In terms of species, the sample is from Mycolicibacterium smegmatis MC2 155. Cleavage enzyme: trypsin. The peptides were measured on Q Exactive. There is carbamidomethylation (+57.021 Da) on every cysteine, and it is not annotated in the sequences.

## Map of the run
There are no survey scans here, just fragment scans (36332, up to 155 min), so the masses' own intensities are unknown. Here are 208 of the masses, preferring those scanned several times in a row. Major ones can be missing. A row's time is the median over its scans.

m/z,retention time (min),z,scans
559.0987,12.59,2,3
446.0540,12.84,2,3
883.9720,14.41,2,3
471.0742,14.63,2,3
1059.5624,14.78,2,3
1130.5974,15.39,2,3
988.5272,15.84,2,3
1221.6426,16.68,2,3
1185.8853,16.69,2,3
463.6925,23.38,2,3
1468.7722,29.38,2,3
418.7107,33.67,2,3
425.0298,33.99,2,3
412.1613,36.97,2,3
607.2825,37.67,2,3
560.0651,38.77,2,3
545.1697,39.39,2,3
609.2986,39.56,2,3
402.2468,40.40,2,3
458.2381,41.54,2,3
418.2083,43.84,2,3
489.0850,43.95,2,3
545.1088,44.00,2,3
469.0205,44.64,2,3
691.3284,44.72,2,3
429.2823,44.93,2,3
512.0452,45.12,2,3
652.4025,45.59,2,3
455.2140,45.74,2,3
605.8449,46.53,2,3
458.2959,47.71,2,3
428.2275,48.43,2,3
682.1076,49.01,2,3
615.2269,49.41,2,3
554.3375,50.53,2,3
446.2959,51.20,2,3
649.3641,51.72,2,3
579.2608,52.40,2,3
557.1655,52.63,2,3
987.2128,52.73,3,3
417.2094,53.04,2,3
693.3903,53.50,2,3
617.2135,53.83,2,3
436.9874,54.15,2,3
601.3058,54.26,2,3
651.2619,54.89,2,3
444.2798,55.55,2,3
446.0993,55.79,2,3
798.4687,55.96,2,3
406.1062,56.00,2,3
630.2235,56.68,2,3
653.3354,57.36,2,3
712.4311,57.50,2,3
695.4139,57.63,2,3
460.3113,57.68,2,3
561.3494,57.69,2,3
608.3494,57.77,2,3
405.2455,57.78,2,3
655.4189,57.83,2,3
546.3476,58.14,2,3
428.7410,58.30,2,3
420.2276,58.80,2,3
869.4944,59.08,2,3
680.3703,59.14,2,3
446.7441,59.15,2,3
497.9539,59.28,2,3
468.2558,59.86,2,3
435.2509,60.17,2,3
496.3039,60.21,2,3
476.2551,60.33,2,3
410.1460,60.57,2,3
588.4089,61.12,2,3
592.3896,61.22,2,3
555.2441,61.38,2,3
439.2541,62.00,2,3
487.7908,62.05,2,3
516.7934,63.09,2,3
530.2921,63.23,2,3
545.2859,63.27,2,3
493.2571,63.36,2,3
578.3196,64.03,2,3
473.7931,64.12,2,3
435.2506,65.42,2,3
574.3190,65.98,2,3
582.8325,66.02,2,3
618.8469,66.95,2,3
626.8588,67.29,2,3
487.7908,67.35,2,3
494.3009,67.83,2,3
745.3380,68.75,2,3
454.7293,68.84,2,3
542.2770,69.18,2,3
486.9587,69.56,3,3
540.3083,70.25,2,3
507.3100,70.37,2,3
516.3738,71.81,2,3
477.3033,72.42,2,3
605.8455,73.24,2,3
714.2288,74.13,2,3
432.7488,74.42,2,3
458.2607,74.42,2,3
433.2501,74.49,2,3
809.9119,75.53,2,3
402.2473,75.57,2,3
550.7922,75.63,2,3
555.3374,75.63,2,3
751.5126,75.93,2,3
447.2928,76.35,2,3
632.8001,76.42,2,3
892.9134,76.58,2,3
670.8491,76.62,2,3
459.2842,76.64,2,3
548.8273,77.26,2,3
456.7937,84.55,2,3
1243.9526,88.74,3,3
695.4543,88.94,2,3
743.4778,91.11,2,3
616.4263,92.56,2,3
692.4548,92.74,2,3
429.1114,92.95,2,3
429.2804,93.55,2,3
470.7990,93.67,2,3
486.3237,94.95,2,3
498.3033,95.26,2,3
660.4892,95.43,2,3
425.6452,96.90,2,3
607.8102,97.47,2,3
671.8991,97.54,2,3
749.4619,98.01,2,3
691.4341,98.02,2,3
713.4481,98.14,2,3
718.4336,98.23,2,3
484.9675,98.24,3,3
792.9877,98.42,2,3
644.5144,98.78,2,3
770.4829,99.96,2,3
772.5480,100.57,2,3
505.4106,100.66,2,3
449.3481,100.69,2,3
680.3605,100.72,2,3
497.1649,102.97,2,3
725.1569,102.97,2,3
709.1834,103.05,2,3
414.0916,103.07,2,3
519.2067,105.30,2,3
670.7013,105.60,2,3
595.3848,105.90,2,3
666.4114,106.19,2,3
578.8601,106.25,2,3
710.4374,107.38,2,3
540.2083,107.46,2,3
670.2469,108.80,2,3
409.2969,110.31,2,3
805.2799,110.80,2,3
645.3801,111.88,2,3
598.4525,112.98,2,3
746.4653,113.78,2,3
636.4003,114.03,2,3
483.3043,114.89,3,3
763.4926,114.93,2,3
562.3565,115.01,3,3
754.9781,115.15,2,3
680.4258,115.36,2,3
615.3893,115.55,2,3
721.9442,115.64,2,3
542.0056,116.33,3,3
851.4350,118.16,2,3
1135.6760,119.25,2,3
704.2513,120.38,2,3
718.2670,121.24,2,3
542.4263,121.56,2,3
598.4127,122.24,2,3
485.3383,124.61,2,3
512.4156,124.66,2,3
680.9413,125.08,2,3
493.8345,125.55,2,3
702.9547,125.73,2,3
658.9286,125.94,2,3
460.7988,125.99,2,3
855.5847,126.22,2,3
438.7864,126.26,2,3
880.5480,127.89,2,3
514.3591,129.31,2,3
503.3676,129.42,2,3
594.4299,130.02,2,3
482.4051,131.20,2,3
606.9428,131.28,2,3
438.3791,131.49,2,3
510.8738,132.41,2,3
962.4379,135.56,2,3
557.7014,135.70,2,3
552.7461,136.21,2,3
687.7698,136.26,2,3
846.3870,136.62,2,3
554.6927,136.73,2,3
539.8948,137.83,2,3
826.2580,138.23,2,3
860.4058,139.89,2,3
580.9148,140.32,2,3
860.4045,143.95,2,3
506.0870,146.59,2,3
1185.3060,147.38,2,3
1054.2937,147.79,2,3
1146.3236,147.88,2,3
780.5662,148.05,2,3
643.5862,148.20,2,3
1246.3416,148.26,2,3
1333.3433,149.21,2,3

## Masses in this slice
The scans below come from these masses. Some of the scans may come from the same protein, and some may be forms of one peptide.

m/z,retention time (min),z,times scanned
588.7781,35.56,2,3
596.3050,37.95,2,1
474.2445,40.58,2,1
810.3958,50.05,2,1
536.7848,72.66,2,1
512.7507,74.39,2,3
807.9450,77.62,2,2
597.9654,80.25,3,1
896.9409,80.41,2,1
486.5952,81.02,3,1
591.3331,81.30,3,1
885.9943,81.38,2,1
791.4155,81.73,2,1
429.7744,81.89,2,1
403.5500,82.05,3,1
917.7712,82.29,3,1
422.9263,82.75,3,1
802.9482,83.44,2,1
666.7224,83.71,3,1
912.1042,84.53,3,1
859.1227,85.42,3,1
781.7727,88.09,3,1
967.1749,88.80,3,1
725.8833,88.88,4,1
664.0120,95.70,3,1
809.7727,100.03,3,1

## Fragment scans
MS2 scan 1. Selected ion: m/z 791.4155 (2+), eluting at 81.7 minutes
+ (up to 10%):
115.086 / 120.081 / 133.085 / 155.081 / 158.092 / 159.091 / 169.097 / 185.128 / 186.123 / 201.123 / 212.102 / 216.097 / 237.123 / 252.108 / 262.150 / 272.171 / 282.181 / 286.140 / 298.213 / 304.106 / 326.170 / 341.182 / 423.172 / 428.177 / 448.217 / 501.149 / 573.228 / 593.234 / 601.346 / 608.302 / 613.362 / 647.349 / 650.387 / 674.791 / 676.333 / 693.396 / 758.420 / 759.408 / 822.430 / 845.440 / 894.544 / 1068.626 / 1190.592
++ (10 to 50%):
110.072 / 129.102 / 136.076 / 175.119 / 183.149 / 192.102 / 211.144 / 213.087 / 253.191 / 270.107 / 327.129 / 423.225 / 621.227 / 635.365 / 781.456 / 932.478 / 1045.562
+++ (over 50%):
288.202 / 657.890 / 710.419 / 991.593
Fragment matches: 175.119 y1, 288.202 y2, 613.362 y5, 710.419 y6, 781.456 y7, 894.544 y8, 991.593 y9, 158.092 y1-NH3, 693.396 y6-NH3, 573.228 b6-H2O, 237.123 a2, 212.102 internal-GGP, 216.097 internal-TGG, 270.107 internal-GPD, 282.181 internal-PLA, 326.170 internal-DPL, 327.129 internal-GGPD, 423.225 internal-PDPL, 136.076 imm Y
Possible identities: {"YTGGPDPLAPPIDLR": "secure"}

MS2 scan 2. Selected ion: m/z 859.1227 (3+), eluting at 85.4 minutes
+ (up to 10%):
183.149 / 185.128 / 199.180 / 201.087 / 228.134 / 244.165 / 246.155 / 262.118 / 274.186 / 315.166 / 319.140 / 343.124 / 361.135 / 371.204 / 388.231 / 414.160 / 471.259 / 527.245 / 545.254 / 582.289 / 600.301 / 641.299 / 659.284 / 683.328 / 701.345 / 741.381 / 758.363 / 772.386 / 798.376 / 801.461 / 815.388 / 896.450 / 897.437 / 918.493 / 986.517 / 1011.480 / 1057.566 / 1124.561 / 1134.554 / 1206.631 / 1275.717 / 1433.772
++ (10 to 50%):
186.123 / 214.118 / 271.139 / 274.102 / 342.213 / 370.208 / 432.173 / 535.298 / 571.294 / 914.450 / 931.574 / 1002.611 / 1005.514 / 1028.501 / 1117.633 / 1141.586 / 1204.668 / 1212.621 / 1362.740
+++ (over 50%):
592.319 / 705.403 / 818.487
Fragment matches: 274.186 y2, 388.231 y3, 535.298 y4, 592.319 y5, 705.403 y6, 818.487 y7, 931.574 y8, 1002.611 y9, 1117.633 y10, 1204.668 y11, 1362.740 y13, 1433.772 y14, 214.118 b3, 271.139 b4, 370.208 b5, 471.259 b6, 600.301 b7, 701.345 b8, 815.388 b9, 914.450 b10, 1028.501 b11, 1141.586 b12, 1212.621 b13, 371.204 y3-NH3, 801.461 y7-NH3, 582.289 b7-H2O, 896.450 b10-H2O, 897.437 b10-NH3, 1011.480 b11-NH3, 1124.561 b12-NH3, 186.123 a3, 342.213 a5, 185.128 internal-LA, 228.134 internal-NL, 262.118 internal-FN, 274.102 internal-ASD, 315.166 internal-TNV, 319.140 internal-GFN, 361.135 internal-SASD
Possible identities: {"GVGGVTETNVNLASASDAIIIGFNVR at M+1": "secure"}

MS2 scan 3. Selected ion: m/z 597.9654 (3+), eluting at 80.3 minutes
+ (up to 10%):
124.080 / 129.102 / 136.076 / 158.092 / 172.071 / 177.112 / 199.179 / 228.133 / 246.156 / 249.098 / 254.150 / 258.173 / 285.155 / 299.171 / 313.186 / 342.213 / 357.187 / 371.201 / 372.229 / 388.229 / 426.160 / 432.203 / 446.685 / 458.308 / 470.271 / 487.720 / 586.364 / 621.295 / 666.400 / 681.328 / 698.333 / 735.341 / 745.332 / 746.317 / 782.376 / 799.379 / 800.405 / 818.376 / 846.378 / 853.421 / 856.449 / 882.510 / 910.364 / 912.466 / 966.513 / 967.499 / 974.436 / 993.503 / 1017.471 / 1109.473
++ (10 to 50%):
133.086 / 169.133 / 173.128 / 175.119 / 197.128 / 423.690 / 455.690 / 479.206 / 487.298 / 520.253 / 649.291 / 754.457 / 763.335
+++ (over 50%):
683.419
Fragment matches: 175.119 y1, 388.229 y4, 487.298 y5, 586.364 y6, 683.419 y7, 342.213 y7^2+, 754.457 y8, 882.510 y9, 357.187 b3, 520.253 b4, 649.291 b5, 763.335 b6, 910.364 b7, 455.690 b7^2+, 1109.473 b9, 158.092 y1-NH3, 371.201 y4-NH3, 470.271 y5-NH3, 666.400 y7-NH3, 745.332 b6-H2O, 746.317 b6-NH3, 446.685 b7-H2O^2+, 974.436 b8-CH4SO, 621.295 a5, 735.341 a6, 169.133 internal-PV-CO, 197.128 internal-PV, 313.186 internal-VVGG, 136.076 imm Y
Possible identities: {"RAEYENM[Oxidation]QAPVVGGVR": "secure"}

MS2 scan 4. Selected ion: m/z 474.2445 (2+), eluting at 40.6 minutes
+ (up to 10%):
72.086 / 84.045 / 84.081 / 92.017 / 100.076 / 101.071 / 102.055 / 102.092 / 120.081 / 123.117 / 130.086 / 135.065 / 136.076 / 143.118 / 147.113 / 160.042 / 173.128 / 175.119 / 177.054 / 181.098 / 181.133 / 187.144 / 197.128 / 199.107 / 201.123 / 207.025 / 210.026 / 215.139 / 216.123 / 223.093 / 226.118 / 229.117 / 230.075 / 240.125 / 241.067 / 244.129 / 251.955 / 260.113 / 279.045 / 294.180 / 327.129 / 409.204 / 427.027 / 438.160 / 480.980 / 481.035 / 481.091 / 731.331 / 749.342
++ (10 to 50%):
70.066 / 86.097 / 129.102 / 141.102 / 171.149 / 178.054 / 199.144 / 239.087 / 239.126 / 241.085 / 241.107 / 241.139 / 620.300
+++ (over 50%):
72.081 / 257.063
Fragment matches: 147.113 y1, 294.180 y2, 409.204 y3, 620.300 y5, 749.342 y6, 199.144 b2, 129.102 y1-H2O, 130.086 y1-NH3, 731.331 y6-H2O, 181.133 b2-H2O, 171.149 a2, 327.129 internal-PND, 70.066 imm P, 72.081 imm V, 84.045 imm E-H2O, 84.081 imm K-NH3, 102.055 imm E, 120.081 imm F
Possible identities: {"VVEPNDFK": "secure"}

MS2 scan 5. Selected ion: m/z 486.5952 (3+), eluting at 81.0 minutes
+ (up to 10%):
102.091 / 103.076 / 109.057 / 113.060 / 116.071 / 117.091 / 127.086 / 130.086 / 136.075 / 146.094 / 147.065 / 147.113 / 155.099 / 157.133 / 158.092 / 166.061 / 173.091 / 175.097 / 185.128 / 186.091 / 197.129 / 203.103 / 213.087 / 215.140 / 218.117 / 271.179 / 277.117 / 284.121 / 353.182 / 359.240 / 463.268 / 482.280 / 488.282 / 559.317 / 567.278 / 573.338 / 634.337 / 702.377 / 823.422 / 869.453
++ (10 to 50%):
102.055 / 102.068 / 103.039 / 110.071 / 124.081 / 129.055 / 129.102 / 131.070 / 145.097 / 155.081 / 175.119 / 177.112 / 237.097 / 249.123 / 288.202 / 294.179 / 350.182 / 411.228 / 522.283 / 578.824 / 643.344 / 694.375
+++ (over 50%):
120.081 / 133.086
Fragment matches: 175.119 y1, 288.202 y2, 573.338 y5, 702.377 y6, 522.283 y9^2+, 578.824 y10^2+, 643.344 y11^2+, 173.091 b2, 158.092 y1-NH3, 271.179 y2-NH3, 634.337 y11-H2O^2+, 155.081 b2-H2O, 284.121 b3-H2O, 145.097 a2, 102.055 imm E
Possible identities: {"ATELANREGVEIR": "secure"}

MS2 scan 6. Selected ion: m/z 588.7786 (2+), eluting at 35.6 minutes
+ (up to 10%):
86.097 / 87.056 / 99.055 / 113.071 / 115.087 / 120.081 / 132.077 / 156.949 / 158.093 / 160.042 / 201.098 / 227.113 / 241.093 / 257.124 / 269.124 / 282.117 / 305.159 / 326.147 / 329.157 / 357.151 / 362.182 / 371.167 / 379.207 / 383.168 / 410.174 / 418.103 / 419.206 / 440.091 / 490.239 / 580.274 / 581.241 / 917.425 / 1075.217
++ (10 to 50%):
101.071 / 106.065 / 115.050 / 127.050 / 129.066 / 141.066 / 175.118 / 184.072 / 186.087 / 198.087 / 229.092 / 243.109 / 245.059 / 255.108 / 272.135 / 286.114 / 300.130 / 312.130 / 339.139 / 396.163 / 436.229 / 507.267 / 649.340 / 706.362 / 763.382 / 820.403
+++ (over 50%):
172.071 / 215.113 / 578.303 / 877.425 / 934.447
Fragment matches: 175.118 y1, 379.207 y3, 436.229 y4, 507.267 y5, 578.303 y6, 649.340 y7, 706.362 y8, 763.382 y9, 820.403 y10, 877.425 y11, 934.447 y12, 115.050 b2, 172.071 b3, 243.109 b4, 300.130 b5, 357.151 b6, 158.093 y1-NH3, 305.159 y2-NH3, 362.182 y3-NH3, 419.206 y4-NH3, 490.239 y5-NH3, 917.425 y12-NH3, 282.117 b5-H2O, 339.139 b6-H2O, 396.163 b7-H2O, 581.241 b10-H2O, 87.056 a2, 215.113 a4, 272.135 a5, 329.157 a6, 101.071 internal-GA-CO, 129.066 internal-GA, 186.087 internal-GGA, 229.092 internal-GGGG, 257.124 internal-GGAA, 120.081 imm F
Possible identities: {"GGGAGGGGGAAAGGFR": "secure"}

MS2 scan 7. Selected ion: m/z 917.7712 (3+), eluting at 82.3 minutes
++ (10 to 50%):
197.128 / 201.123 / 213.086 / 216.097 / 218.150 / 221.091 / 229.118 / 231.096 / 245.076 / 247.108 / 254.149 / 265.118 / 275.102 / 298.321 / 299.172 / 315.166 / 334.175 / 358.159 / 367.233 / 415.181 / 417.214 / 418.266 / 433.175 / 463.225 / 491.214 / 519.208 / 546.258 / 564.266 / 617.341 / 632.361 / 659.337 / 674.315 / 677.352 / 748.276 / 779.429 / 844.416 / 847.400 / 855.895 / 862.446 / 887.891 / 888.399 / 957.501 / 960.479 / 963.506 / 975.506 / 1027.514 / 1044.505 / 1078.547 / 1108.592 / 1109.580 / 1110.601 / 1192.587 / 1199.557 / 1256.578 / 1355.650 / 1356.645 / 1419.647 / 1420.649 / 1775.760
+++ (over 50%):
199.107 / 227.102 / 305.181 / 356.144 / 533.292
Fragment matches: 218.150 y2, 305.181 y3, 418.266 y4, 533.292 y5, 632.361 y6, 779.429 y7, 1027.514 y9, 1199.557 y11, 1256.578 y12, 1419.647 y13, 887.891 y16^2+, 299.172 b3, 975.506 b9, 201.123 y2-NH3, 1078.547 y10-CH4SO, 1192.587 y12-CH4SO, 1355.650 y13-CH4SO, 855.895 y16-CH4SO^2+, 674.315 b6-H2O, 844.416 b8-H2O, 957.501 b9-H2O, 334.175 internal-YGL, 356.144 internal-PEE, 519.208 internal-PEEY, 888.399 y16^2+ 13C, 1356.645 y13-CH4SO 13C, 1420.649 y13 13C
Possible identities: {"GQLTEYGLIPEEYGGDTM[Oxidation]FVDISAK at M+2": "secure"}

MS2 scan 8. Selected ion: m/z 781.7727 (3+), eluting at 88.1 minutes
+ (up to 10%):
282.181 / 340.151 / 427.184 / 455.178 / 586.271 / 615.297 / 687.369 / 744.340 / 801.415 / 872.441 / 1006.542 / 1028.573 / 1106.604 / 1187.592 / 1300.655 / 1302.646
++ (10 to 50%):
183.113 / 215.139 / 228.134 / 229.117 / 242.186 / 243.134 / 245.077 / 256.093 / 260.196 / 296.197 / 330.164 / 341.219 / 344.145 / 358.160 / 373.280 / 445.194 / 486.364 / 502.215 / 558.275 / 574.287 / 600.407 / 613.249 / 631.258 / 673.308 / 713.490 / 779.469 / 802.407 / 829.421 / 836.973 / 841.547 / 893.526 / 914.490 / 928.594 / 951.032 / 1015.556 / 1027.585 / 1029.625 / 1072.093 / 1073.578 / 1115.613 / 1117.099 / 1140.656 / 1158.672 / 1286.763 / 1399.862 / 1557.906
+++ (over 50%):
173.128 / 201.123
Fragment matches: 260.196 y2, 373.280 y3, 486.364 y4, 600.407 y5, 713.490 y6, 841.547 y7, 928.594 y8, 1029.625 y9, 1158.672 y10, 1286.763 y11, 1399.862 y12, 1557.906 y14, 779.469 y14^2+, 836.973 y15^2+, 893.526 y16^2+, 951.032 y17^2+, 1015.556 y18^2+, 1072.093 y19^2+, 1115.613 y20^2+, 201.123 b2, 558.275 b5, 872.441 b16^2+, 242.186 y2-H2O, 1140.656 y10-H2O, 1006.542 y18-H2O^2+, 1106.604 y20-H2O^2+, 183.113 b2-H2O, 296.197 b3-H2O, 173.128 a2, 215.139 internal-LE-CO, 228.134 internal-LN, 229.117 internal-DL, 243.134 internal-LE, 245.077 internal-ED, 330.164 internal-SLE, 340.151 internal-LED-H2O, 341.219 internal-LNL, 344.145 internal-DLD, 358.160 internal-LED, 445.194 internal-SLED
Possible identities: {"ISLEDLDSALKETSQLNLILK": "secure"}

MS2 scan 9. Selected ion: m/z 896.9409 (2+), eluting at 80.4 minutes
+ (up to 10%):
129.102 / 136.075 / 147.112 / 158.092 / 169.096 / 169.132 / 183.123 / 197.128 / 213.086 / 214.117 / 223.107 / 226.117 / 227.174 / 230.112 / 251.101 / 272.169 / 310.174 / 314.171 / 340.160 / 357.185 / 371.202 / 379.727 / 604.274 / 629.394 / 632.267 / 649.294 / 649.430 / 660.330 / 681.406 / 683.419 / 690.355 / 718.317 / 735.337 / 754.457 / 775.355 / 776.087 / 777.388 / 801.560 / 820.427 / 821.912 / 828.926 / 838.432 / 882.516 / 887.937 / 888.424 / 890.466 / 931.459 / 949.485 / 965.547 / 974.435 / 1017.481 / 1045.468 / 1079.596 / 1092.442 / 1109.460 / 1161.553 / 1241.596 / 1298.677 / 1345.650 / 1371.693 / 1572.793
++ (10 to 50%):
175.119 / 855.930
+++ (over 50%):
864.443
Fragment matches: 175.119 y1, 683.419 y7, 754.457 y8, 882.516 y9, 357.185 b3, 649.294 b5, 1109.460 b9, 158.092 y1-NH3, 371.202 y4-NH3, 965.547 y10-CH4SO, 1079.596 y11-CH4SO, 1371.693 y13-CH4SO, 340.160 b3-NH3, 632.267 b5-NH3, 974.435 b8-CH4SO, 1045.468 b9-CH4SO, 1092.442 b9-NH3, 1241.596 b11-CH4SO, 864.443 precursor-CH4SO^2+, 887.937 precursor-NH3^2+, 136.075 imm Y
Possible identities: {"RAEYENM[Oxidation]QAPVVGGVR at M+1": "probable"}

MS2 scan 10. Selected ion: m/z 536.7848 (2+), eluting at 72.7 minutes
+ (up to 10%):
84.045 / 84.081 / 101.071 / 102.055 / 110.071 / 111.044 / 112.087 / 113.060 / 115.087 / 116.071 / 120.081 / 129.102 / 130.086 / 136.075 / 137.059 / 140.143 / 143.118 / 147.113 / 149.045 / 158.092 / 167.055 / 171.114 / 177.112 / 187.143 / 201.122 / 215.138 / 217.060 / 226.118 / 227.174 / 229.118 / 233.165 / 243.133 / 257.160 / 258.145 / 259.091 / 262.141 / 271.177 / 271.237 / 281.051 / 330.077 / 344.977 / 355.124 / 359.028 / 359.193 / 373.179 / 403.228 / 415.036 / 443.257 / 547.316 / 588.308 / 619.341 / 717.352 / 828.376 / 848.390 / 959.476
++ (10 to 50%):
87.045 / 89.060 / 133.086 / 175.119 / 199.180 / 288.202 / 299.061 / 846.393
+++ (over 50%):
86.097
Fragment matches: 175.119 y1, 288.202 y2, 403.228 y3, 588.308 y5, 717.352 y6, 846.393 y7, 959.476 y8, 227.174 b2, 158.092 y1-NH3, 271.177 y2-NH3, 828.376 y7-H2O, 199.180 a2, 201.122 internal-DL-CO, 215.138 internal-IE-CO, 229.118 internal-DL, 243.133 internal-IE, 259.091 internal-EE, 84.045 imm E-H2O, 86.097 imm L/I, 102.055 imm E, 112.087 imm R-NH3
Possible identities: {"LIEENADLR": "secure"}

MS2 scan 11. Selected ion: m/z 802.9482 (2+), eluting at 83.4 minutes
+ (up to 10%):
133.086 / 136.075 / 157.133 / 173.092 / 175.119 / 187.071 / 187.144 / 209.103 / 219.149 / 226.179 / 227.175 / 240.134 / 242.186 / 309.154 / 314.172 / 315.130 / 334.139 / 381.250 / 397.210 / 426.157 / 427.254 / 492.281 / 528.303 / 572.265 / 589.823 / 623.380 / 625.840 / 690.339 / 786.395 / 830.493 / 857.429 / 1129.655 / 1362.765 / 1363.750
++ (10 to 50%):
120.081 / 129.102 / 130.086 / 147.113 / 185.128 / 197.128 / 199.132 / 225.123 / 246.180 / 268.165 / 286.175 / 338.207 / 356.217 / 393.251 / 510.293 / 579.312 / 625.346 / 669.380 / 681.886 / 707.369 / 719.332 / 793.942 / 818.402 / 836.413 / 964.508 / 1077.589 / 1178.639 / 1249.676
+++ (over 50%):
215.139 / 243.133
Fragment matches: 147.113 y1, 246.180 y2, 393.251 y3, 579.312 y5, 707.369 y6, 836.413 y7, 964.508 y8, 1077.589 y9, 1178.639 y10, 589.823 y10^2+, 1249.676 y11, 625.346 y11^2+, 1362.765 y12, 681.886 y12^2+, 243.133 b2, 356.217 b3, 427.254 b4, 528.303 b5, 129.102 y1-H2O, 130.086 y1-NH3, 690.339 y6-NH3, 818.402 y7-H2O, 225.123 b2-H2O, 338.207 b3-H2O, 510.293 b5-H2O, 623.380 b6-H2O, 215.139 a2, 793.942 precursor-H2O^2+, 157.133 internal-LA-CO, 173.092 internal-AT, 185.128 internal-LA, 187.071 internal-GE, 227.175 internal-LL, 242.186 internal-LK, 268.165 internal-LAT-H2O, 286.175 internal-LAT, 315.130 internal-EQG, 334.139 internal-GEF, 120.081 imm F
Possible identities: {"ELLATLKEQGEFVK": "secure"}

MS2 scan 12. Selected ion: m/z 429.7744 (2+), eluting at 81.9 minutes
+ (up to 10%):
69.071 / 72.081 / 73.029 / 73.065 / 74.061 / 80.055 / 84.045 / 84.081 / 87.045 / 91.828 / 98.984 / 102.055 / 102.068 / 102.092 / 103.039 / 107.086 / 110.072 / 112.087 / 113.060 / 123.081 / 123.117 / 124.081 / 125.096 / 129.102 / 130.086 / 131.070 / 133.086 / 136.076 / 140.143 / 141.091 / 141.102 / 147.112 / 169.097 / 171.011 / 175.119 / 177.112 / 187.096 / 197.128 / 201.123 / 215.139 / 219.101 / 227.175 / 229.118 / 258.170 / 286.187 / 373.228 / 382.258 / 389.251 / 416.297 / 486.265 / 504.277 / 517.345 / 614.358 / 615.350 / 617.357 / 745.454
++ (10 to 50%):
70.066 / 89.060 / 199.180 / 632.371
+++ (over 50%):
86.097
Fragment matches: 147.112 y1, 416.297 y3, 517.345 y4, 632.371 y5, 745.454 y6, 373.228 y6^2+, 227.175 b2, 129.102 y1-H2O, 130.086 y1-NH3, 286.187 y2-NH3, 614.358 y5-H2O, 615.350 y5-NH3, 199.180 a2, 197.128 internal-TI-H2O, 201.123 internal-LD-CO, 215.139 internal-TI, 229.118 internal-LD, 486.265 internal-DTIR, 74.061 imm T, 84.081 imm K-NH3, 86.097 imm L/I, 112.087 imm R-NH3
Possible identities: {"LLDTIRK": "secure"}

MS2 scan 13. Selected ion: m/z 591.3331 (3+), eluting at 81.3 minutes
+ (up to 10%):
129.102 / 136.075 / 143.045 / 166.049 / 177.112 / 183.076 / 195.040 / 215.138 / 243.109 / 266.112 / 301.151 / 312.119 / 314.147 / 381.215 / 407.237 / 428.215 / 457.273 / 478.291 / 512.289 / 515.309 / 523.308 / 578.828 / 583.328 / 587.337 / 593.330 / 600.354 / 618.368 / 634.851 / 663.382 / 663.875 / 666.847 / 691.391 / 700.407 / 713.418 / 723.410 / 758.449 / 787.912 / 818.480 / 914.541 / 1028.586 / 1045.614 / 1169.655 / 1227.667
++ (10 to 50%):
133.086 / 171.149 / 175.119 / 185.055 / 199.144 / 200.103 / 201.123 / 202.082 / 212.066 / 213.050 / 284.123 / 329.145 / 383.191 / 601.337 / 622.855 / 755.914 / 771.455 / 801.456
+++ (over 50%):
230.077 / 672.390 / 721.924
Fragment matches: 175.119 y1, 618.368 y5, 818.480 y7, 1045.614 y9, 523.308 y9^2+, 587.337 y10^2+, 622.855 y11^2+, 672.390 y12^2+, 721.924 y13^2+, 771.455 y14^2+, 230.077 b2, 329.145 b3, 428.215 b4, 600.354 y5-H2O, 601.337 y5-NH3, 700.407 y6-NH3, 801.456 y7-NH3, 914.541 y8-NH3, 1028.586 y9-NH3, 578.828 y10-NH3^2+, 1227.667 y11-NH3, 663.382 y12-H2O^2+, 663.875 y12-NH3^2+, 212.066 b2-H2O, 213.050 b2-NH3, 312.119 b3-NH3, 202.082 a2, 301.151 a3, 171.149 internal-VV-CO, 199.144 internal-VV, 200.103 internal-AQ, 201.123 internal-TV, 215.138 internal-LT, 243.109 internal-QN, 314.147 internal-AQN
Possible identities: {"DNVVVAQNLTVSSLRR at M+1": "secure"}

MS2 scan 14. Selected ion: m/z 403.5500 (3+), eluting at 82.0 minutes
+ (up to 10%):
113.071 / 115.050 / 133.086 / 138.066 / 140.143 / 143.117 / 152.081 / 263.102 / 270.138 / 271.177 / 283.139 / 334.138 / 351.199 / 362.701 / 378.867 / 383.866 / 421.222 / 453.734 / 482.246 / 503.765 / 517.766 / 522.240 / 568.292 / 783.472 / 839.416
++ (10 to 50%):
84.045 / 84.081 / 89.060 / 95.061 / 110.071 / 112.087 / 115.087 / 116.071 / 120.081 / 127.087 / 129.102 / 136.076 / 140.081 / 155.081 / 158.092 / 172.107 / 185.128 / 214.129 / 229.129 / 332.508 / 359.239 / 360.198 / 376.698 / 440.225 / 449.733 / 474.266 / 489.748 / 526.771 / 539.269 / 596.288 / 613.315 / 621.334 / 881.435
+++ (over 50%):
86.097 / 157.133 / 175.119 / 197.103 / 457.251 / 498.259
Fragment matches: 175.119 y1, 360.198 y3, 457.251 y4, 229.129 y4^2+, 421.222 y9^2+, 449.733 y10^2+, 498.259 y11^2+, 332.508 y11^3+, 214.129 b2, 482.246 b6, 539.269 b7, 270.138 b7^2+, 596.288 b8, 376.698 b9^2+, 453.734 b11^2+, 517.766 b12^2+, 158.092 y1-NH3, 440.225 y4-NH3, 881.435 y10-NH3, 489.748 y11-NH3^2+, 197.103 b2-NH3, 522.240 b7-NH3, 568.292 a8, 115.050 internal-GG, 127.087 internal-PG-CO, 155.081 internal-PG, 283.139 internal-PGQ, 84.045 imm Q-NH3, 112.087 imm R-NH3
Possible identities: {"GRPGGGGGRPGQR": "secure"}

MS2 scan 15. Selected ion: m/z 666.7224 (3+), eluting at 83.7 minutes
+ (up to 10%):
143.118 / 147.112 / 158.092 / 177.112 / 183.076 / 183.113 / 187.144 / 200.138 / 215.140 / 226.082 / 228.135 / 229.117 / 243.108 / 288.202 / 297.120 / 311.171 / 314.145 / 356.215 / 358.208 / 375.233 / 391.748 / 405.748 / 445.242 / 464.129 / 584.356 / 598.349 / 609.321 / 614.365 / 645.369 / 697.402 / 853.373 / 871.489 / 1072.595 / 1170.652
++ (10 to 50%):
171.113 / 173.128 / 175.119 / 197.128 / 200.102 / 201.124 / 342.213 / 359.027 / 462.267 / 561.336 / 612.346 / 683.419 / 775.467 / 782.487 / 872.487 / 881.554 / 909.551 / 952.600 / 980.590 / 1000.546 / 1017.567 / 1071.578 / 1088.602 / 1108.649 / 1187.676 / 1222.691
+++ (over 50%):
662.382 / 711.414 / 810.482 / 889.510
Fragment matches: 175.119 y1, 288.202 y2, 375.233 y3, 462.267 y4, 561.336 y5, 662.382 y6, 775.467 y7, 889.510 y8, 1017.567 y9, 1088.602 y10, 1187.676 y11, 612.346 b5, 711.414 b6, 356.215 b6^2+, 810.482 b7, 405.748 b7^2+, 909.551 b8, 980.590 b9, 1108.649 b10, 1222.691 b11, 158.092 y1-NH3, 358.208 y3-NH3, 445.242 y4-NH3, 872.487 y8-NH3, 1000.546 y9-NH3, 1071.578 y10-NH3, 1170.652 y11-NH3, 584.356 a5, 683.419 a6, 782.487 a7, 881.554 a8, 143.118 internal-VA-CO, 171.113 internal-VA, 173.128 internal-TV-CO, 183.113 internal-TV-H2O, 187.144 internal-LT-CO, 197.128 internal-LT-H2O, 200.102 internal-AQ, 200.138 internal-NL-CO, 201.124 internal-TV, 215.140 internal-LT, 228.135 internal-NL, 243.108 internal-QN, 314.145 internal-AQN
Possible identities: {"LLRDNVVVAQNLTVSSLR at M+1": "secure"}

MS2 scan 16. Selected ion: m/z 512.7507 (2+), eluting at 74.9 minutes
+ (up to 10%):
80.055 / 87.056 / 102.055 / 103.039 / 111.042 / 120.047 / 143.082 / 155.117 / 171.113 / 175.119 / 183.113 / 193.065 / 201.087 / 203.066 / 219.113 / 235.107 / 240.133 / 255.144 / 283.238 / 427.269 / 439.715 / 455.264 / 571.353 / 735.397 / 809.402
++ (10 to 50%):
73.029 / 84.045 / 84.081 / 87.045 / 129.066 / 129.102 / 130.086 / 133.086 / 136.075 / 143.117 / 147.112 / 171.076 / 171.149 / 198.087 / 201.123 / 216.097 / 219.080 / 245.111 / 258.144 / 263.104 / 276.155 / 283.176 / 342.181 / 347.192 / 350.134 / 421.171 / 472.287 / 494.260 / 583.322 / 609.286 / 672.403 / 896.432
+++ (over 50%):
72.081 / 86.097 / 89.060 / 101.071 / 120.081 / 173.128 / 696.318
Fragment matches: 147.112 y1, 276.155 y2, 347.192 y3, 494.260 y4, 609.286 y5, 696.318 y6, 809.402 y7, 896.432 y8, 129.066 b2, 216.097 b3, 129.102 y1-H2O, 130.086 y1-NH3, 258.144 y2-H2O, 439.715 y8-H2O^2+, 198.087 b3-H2O, 101.071 a2, 173.128 internal-SL-CO, 183.113 internal-SL-H2O, 201.087 internal-AE, 201.123 internal-SL, 203.066 internal-SD, 219.113 internal-FA, 235.107 internal-DF-CO, 263.104 internal-DF, 350.134 internal-SDF, 421.171 internal-SDFA, 84.045 imm E-H2O, 84.081 imm K-NH3, 86.097 imm L/I, 102.055 imm E, 120.081 imm F
Possible identities: {"GASLSDFAEK": "secure"}

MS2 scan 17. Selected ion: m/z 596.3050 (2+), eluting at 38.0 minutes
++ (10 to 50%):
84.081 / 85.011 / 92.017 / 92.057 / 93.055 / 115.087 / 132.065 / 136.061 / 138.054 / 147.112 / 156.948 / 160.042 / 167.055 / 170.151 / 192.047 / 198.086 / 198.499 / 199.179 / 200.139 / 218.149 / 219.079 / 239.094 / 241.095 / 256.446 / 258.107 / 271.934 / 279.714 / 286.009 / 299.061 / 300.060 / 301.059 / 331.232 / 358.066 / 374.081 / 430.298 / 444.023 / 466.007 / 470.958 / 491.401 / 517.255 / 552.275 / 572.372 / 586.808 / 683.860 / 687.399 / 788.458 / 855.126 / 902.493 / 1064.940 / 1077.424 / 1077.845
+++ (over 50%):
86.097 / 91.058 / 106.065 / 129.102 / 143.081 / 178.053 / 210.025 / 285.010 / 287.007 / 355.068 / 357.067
Fragment matches: 147.112 y1, 218.149 y2, 331.232 y3, 430.298 y4, 572.372 y6, 687.399 y7, 788.458 y8, 902.493 y9, 143.081 b2, 129.102 y1-H2O, 200.139 y2-H2O, 552.275 y11-NH3^2+, 115.087 a2, 258.107 internal-DAA, 84.081 imm K-NH3, 86.097 imm L/I
Possible identities: {"AAM[Oxidation]NTDAAVLAK": "secure"}

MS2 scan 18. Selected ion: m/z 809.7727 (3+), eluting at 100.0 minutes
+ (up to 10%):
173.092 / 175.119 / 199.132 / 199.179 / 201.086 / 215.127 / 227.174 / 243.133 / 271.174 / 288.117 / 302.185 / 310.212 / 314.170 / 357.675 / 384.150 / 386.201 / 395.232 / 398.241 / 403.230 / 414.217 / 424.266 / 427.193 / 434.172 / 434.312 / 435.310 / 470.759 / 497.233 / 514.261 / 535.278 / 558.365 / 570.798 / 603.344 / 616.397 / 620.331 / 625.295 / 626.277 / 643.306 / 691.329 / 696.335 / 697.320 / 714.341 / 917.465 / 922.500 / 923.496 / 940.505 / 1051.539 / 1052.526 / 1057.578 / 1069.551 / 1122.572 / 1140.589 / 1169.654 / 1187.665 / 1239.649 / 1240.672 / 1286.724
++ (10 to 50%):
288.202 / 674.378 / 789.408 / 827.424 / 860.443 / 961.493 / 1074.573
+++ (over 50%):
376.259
Fragment matches: 175.119 y1, 288.202 y2, 403.230 y3, 603.344 y5, 674.378 y6, 789.408 y7, 860.443 y8, 961.493 y9, 1074.573 y10, 1187.665 y11, 1286.724 y12, 514.261 b5, 643.306 b6, 714.341 b7, 827.424 b8, 940.505 b9, 1069.551 b10, 1140.589 b11, 1239.649 b12, 271.174 y2-NH3, 386.201 y3-NH3, 1169.654 y11-H2O, 384.150 b4-NH3, 497.233 b5-NH3, 625.295 b6-H2O, 626.277 b6-NH3, 696.335 b7-H2O, 697.320 b7-NH3, 922.500 b9-H2O, 1051.539 b10-H2O, 1052.526 b10-NH3, 1122.572 b11-H2O, 173.092 internal-TA, 199.179 internal-LL-CO, 201.086 internal-EA, 227.174 internal-LL, 243.133 internal-IE, 288.117 internal-TAD, 314.170 internal-IEA, 923.496 b9-H2O 13C
Possible identities: {"QGTNIEALLEAVILTADASLDLR at M+1": "probable"}

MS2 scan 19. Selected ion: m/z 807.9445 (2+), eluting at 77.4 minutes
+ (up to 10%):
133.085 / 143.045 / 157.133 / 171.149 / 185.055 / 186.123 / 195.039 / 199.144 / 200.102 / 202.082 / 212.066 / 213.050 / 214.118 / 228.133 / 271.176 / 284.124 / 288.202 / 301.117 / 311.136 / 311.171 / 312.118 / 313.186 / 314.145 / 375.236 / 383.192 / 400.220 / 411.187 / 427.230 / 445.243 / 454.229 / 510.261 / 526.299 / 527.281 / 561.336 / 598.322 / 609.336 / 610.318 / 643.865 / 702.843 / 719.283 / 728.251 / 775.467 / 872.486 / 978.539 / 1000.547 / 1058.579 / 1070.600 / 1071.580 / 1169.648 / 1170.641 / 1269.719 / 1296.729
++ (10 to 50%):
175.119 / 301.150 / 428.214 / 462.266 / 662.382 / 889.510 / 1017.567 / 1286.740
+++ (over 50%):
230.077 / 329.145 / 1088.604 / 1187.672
Fragment matches: 175.119 y1, 288.202 y2, 375.236 y3, 462.266 y4, 561.336 y5, 662.382 y6, 775.467 y7, 889.510 y8, 1017.567 y9, 1088.604 y10, 1187.672 y11, 1286.740 y12, 230.077 b2, 329.145 b3, 428.214 b4, 527.281 b5, 598.322 b6, 271.176 y2-NH3, 445.243 y4-NH3, 872.486 y8-NH3, 1000.547 y9-NH3, 1070.600 y10-H2O, 1071.580 y10-NH3, 1170.641 y11-NH3, 1269.719 y12-NH3, 212.066 b2-H2O, 213.050 b2-NH3, 311.136 b3-H2O, 312.118 b3-NH3, 411.187 b4-NH3, 202.082 a2, 301.150 a3, 400.220 a4, 171.149 internal-VV-CO, 186.123 internal-NV-CO, 199.144 internal-VV, 200.102 internal-AQ, 214.118 internal-NV, 228.133 internal-NL, 313.186 internal-NVV, 314.145 internal-AQN, 427.230 internal-AQNL
Possible identities: {"DNVVVAQNLTVSSLR": "secure"}

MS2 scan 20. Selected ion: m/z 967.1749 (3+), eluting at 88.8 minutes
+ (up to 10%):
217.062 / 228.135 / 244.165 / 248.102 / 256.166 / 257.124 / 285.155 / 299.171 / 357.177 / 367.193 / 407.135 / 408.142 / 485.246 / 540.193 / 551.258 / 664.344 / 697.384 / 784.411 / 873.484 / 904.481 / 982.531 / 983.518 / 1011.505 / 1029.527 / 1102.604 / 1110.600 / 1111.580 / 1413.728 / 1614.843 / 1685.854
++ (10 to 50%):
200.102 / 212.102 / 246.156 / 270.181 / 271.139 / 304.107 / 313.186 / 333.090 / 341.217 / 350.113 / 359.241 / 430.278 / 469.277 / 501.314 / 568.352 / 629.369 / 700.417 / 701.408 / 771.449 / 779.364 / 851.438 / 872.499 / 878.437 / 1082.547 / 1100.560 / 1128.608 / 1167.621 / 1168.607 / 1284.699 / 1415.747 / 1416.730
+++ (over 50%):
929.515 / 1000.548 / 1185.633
Fragment matches: 246.156 y2, 359.241 y3, 430.278 y4, 501.314 y5, 629.369 y6, 700.417 y7, 771.449 y8, 872.499 y9, 929.515 y10, 1000.548 y11, 1128.608 y12, 1185.633 y13, 1415.747 y15, 1685.854 y18, 270.181 b3, 341.217 b4, 469.277 b5, 568.352 b6, 697.384 b7, 784.411 b8, 1029.527 b11, 1100.560 b12, 1284.699 b14, 1614.843 b17, 982.531 y11-H2O, 983.518 y11-NH3, 1110.600 y12-H2O, 1111.580 y12-NH3, 1167.621 y13-H2O, 1168.607 y13-NH3, 1011.505 b11-H2O, 1082.547 b12-H2O, 200.102 internal-AQ, 228.135 internal-QV, 256.166 internal-ALA, 257.124 internal-GQA, 271.139 internal-AAQ, 285.155 internal-VGQ, 299.171 internal-AQV, 313.186 internal-IAQ, 357.177 internal-QVE
Possible identities: {"GVIAQVESTGSALAAQMVGQAGTAAQAALAR at M+1": "secure"}

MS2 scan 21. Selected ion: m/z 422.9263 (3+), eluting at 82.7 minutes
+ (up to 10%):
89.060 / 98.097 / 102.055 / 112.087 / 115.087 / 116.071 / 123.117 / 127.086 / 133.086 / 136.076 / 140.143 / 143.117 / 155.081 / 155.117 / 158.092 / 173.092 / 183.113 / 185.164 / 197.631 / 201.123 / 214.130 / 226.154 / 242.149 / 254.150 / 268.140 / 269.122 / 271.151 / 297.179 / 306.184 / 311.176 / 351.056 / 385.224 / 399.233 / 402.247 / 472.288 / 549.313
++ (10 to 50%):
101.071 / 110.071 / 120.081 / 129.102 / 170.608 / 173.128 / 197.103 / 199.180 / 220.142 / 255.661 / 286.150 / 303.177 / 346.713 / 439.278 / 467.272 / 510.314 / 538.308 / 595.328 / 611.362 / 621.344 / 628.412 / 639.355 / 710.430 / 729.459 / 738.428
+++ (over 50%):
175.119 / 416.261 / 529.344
Fragment matches: 175.119 y1, 303.177 y2, 416.261 y3, 529.344 y4, 628.412 y5, 729.459 y6, 214.130 b2, 271.151 b3, 467.272 b5, 538.308 b6, 639.355 b7, 738.428 b8, 158.092 y1-NH3, 286.150 y2-NH3, 399.233 y3-NH3, 197.103 b2-NH3, 621.344 b7-H2O, 311.176 b7-H2O^2+, 439.278 a5, 510.314 a6, 611.362 a7, 710.430 a8, 127.086 internal-GP-CO, 155.081 internal-GP, 173.092 internal-AT, 173.128 internal-TV-CO, 183.113 internal-TV-H2O, 201.123 internal-TV, 242.149 internal-IQ, 254.150 internal-GPV, 101.071 imm Q, 112.087 imm R-NH3
Possible identities: {"GRGPVATVLIQR": "secure"}

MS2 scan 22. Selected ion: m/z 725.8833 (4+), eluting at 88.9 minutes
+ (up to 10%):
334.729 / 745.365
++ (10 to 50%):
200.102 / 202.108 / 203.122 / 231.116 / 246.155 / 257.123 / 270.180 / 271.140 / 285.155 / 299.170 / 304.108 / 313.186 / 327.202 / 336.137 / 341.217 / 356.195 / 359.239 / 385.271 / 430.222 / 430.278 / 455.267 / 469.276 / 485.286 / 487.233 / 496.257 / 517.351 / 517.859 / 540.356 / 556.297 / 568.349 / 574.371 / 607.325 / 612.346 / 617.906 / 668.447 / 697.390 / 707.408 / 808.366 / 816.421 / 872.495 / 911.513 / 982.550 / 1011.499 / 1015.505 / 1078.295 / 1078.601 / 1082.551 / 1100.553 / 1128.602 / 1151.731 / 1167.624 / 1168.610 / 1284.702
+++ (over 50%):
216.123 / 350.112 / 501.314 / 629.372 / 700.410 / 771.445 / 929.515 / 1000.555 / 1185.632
Fragment matches: 246.155 y2, 359.239 y3, 430.278 y4, 501.314 y5, 629.372 y6, 700.410 y7, 771.445 y8, 872.495 y9, 929.515 y10, 1000.555 y11, 1128.602 y12, 1185.632 y13, 270.180 b3, 341.217 b4, 469.276 b5, 568.349 b6, 697.390 b7, 1100.553 b12, 612.346 y6-NH3, 911.513 y10-H2O, 982.550 y11-H2O, 556.297 y12-NH3^2+, 1167.624 y13-H2O, 1168.610 y13-NH3, 1011.499 b11-H2O, 1082.551 b12-H2O, 200.102 internal-AQ, 203.122 internal-MV-CO, 231.116 internal-MV, 257.123 internal-GQA, 271.140 internal-AAQ, 285.155 internal-VGQ, 299.170 internal-AQV, 313.186 internal-IAQ, 327.202 internal-ALAA, 356.195 internal-VGQA
Possible identities: {"GVIAQVESTGSALAAQMVGQAGTAAQAALAR at M+2": "secure"}

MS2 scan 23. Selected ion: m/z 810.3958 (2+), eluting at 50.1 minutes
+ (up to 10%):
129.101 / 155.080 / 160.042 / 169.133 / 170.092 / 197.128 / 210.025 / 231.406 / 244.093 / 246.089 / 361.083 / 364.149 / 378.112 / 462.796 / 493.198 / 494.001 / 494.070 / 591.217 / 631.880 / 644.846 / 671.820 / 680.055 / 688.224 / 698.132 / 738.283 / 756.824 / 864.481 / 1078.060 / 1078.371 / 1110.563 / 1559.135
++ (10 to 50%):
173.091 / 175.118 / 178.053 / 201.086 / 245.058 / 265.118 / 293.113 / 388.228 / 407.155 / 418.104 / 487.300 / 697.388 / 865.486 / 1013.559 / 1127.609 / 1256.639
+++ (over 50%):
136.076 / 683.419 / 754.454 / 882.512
Relative to scan 3, this peptide measures about 172.10 Da lighter. Shared peaks include that scan's y1, y4, y5, y7, y8 and y9. Shifted by that mass: that scan's b7 to 738.283 (b6 here).
Fragment matches: 175.118 y1, 388.228 y4, 487.300 y5, 683.419 y7, 754.454 y8, 882.512 y9, 1013.559 y10, 1127.609 y11, 1256.639 y12, 201.086 b2, 364.149 b3, 493.198 b4, 738.283 b6, 865.486 y9-NH3, 1110.563 y11-NH3, 173.091 a2, 169.133 internal-PV-CO, 197.128 internal-PV, 244.093 internal-EN, 246.089 internal-NM, 265.118 internal-EY-CO, 293.113 internal-EY, 407.155 internal-YEN, 136.076 imm Y
Possible identities: {"AEYENMQAPVVGGVR": "secure"}

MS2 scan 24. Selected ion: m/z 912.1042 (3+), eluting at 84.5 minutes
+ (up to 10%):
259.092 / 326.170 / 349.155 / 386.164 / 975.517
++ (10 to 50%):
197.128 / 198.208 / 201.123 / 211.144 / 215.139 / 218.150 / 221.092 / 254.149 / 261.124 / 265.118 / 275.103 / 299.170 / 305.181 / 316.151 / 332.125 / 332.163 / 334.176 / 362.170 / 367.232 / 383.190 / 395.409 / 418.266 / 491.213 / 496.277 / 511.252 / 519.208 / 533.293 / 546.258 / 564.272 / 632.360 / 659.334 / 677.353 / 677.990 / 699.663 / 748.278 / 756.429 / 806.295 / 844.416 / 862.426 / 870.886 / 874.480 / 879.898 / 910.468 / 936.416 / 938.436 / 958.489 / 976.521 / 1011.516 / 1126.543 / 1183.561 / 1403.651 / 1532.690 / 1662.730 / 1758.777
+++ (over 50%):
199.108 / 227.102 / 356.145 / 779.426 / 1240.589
Fragment matches: 218.150 y2, 305.181 y3, 418.266 y4, 533.293 y5, 632.360 y6, 779.426 y7, 910.468 y8, 1011.516 y9, 1126.543 y10, 1183.561 y11, 1240.589 y12, 1403.651 y13, 1532.690 y14, 1758.777 y16, 879.898 y16^2+, 299.170 b3, 862.426 b8, 975.517 b9, 201.123 y2-NH3, 870.886 y16-H2O^2+, 383.190 b4-NH3, 511.252 b5-H2O, 844.416 b8-H2O, 958.489 b9-NH3, 197.128 internal-LT-H2O, 199.108 internal-PE-CO, 211.144 internal-IP, 215.139 internal-LT, 221.092 internal-YG, 227.102 internal-PE, 259.092 internal-EE, 316.151 internal-DIS, 334.176 internal-YGL, 356.145 internal-PEE, 362.170 internal-FVD, 519.208 internal-PEEY, 976.521 b9 13C
Possible identities: {"GQLTEYGLIPEEYGGDTMFVDISAK at M+1": "secure"}

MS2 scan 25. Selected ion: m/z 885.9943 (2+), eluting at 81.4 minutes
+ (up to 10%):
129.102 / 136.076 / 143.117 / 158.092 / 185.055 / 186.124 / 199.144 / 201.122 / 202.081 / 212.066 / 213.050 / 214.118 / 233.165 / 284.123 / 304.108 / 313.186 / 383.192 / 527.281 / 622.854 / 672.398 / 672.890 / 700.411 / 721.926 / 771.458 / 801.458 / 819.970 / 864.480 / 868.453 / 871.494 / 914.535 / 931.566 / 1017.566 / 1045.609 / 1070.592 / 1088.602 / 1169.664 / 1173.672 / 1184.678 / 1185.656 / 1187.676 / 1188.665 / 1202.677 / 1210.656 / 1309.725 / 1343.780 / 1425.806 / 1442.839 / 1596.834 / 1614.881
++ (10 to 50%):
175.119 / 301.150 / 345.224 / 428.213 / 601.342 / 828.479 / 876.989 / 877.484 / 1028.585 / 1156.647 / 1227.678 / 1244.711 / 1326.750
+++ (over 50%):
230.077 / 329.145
Relative to scan 19, the neutral mass is about 156.10 Da heavier. Shared peaks include scan 19's b2, b3, b4, b5 and y1. Moved by the same mass: scan 19's y7 to 931.566 (y8 here), y8 to 1045.609 (y9 here), y9 to 1173.672 (y10 here), y10 to 1244.711 (y11 here), y11 to 1343.780 (y12 here).
Fragment matches: 175.119 y1, 931.566 y8, 1045.609 y9, 1173.672 y10, 1244.711 y11, 622.854 y11^2+, 1343.780 y12, 1442.839 y13, 721.926 y13^2+, 771.458 y14^2+, 828.479 y15^2+, 230.077 b2, 329.145 b3, 428.213 b4, 527.281 b5, 158.092 y1-NH3, 601.342 y5-NH3, 700.411 y6-NH3, 801.458 y7-NH3, 914.535 y8-NH3, 1028.585 y9-NH3, 1156.647 y10-NH3, 1227.678 y11-NH3, 1326.750 y12-NH3, 1425.806 y13-NH3, 819.970 y15-NH3^2+, 212.066 b2-H2O, 213.050 b2-NH3, 202.081 a2, 301.150 a3, 876.989 precursor-H2O^2+, 877.484 precursor-NH3^2+, 186.124 internal-NV-CO, 199.144 internal-VV, 201.122 internal-TV, 214.118 internal-NV, 313.186 internal-NVV
Possible identities: {"DNVVVAQNLTVSSLRR": "secure"}

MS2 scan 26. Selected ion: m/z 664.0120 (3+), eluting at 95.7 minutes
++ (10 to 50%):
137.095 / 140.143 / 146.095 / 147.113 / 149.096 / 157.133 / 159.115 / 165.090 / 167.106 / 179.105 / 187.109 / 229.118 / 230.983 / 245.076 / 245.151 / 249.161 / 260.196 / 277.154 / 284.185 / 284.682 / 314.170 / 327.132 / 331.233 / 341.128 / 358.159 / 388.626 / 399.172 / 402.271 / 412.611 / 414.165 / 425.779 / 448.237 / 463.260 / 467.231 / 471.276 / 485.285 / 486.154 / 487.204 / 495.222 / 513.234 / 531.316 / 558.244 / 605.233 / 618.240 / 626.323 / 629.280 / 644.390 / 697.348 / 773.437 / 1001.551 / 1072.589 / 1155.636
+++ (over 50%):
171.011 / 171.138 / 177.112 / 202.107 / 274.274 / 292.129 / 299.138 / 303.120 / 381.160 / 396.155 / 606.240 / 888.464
Fragment matches: 147.113 y1, 260.196 y2, 331.233 y3, 402.271 y4, 531.316 y5, 644.390 y6, 773.437 y7, 888.464 y8, 1001.551 y9, 1072.589 y10, 327.132 b2, 414.165 b3, 513.234 b4, 626.323 b5, 396.155 b3-H2O, 495.222 b4-H2O, 299.138 a2, 314.170 internal-IEA, 358.159 internal-IDE, 487.204 internal-DEIE
Possible identities: {"YYSVIYQAIDEIEAALK at M+1": "secure"}

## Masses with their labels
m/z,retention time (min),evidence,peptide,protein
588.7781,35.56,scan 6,GGGAGGGGGAAAGGFR,infB
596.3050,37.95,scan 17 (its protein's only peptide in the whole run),AAM[Oxidation]NTDAAVLAK,esxB (rests on one peptide)
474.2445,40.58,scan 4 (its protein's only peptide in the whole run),VVEPNDFK,ctaC (rests on one peptide)
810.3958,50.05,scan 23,AEYENMQAPVVGGVR,infB
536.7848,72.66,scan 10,LIEENADLR,wag31
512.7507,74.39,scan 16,GASLSDFAEK,infB
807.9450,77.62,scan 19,DNVVVAQNLTVSSLR,infB
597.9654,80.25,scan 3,RAEYENM[Oxidation]QAPVVGGVR,infB
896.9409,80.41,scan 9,RAEYENM[Oxidation]QAPVVGGVR at M+1,infB
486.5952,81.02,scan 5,ATELANREGVEIR,infB
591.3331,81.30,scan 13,DNVVVAQNLTVSSLRR at M+1,infB
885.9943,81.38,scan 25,DNVVVAQNLTVSSLRR,infB
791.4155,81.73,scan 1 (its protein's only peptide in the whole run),YTGGPDPLAPPIDLR,von Willebrand factor type A (I7FKG6) (rests on one peptide)
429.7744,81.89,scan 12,LLDTIRK,infB
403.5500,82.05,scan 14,GRPGGGGGRPGQR,infB
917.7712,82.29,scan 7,GQLTEYGLIPEEYGGDTM[Oxidation]FVDISAK at M+2,infB
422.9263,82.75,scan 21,GRGPVATVLIQR,infB
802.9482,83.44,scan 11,ELLATLKEQGEFVK,infB
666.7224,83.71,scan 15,LLRDNVVVAQNLTVSSLR at M+1,infB
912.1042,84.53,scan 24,GQLTEYGLIPEEYGGDTMFVDISAK at M+1,infB
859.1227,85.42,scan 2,GVGGVTETNVNLASASDAIIIGFNVR at M+1,infB
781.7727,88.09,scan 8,ISLEDLDSALKETSQLNLILK,infB
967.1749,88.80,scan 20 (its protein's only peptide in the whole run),GVIAQVESTGSALAAQMVGQAGTAAQAALAR at M+1,esxB (rests on one peptide)
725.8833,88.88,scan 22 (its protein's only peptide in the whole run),GVIAQVESTGSALAAQMVGQAGTAAQAALAR at M+2,esxB (rests on one peptide)
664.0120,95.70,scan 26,YYSVIYQAIDEIEAALK at M+1,infB
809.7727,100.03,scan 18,QGTNIEALLEAVILTADASLDLR at M+1,infB

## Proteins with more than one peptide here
- Scans 2, 3, 5, 6, 7, 8, 9, 11, 12, 13, 14, 15, 16, 18, 19, 21, 23, 24, 25 and 26: 17 peptides of Translation initiation factor IF-2 (infB, I7FJV9). These scans cover residues 20-33, 266-294, 319-334, 348-357, 448-454, 557-604, 623-634, 719-739, 770-795, 800-829 and 876-894 of its 934 residues.
- Scans 17, 20 and 22: 2 peptides of ESAT-6-like protein EsxB (esxB, A0QNJ5). These scans cover residues 2-13 and 27-57 of its 100 residues.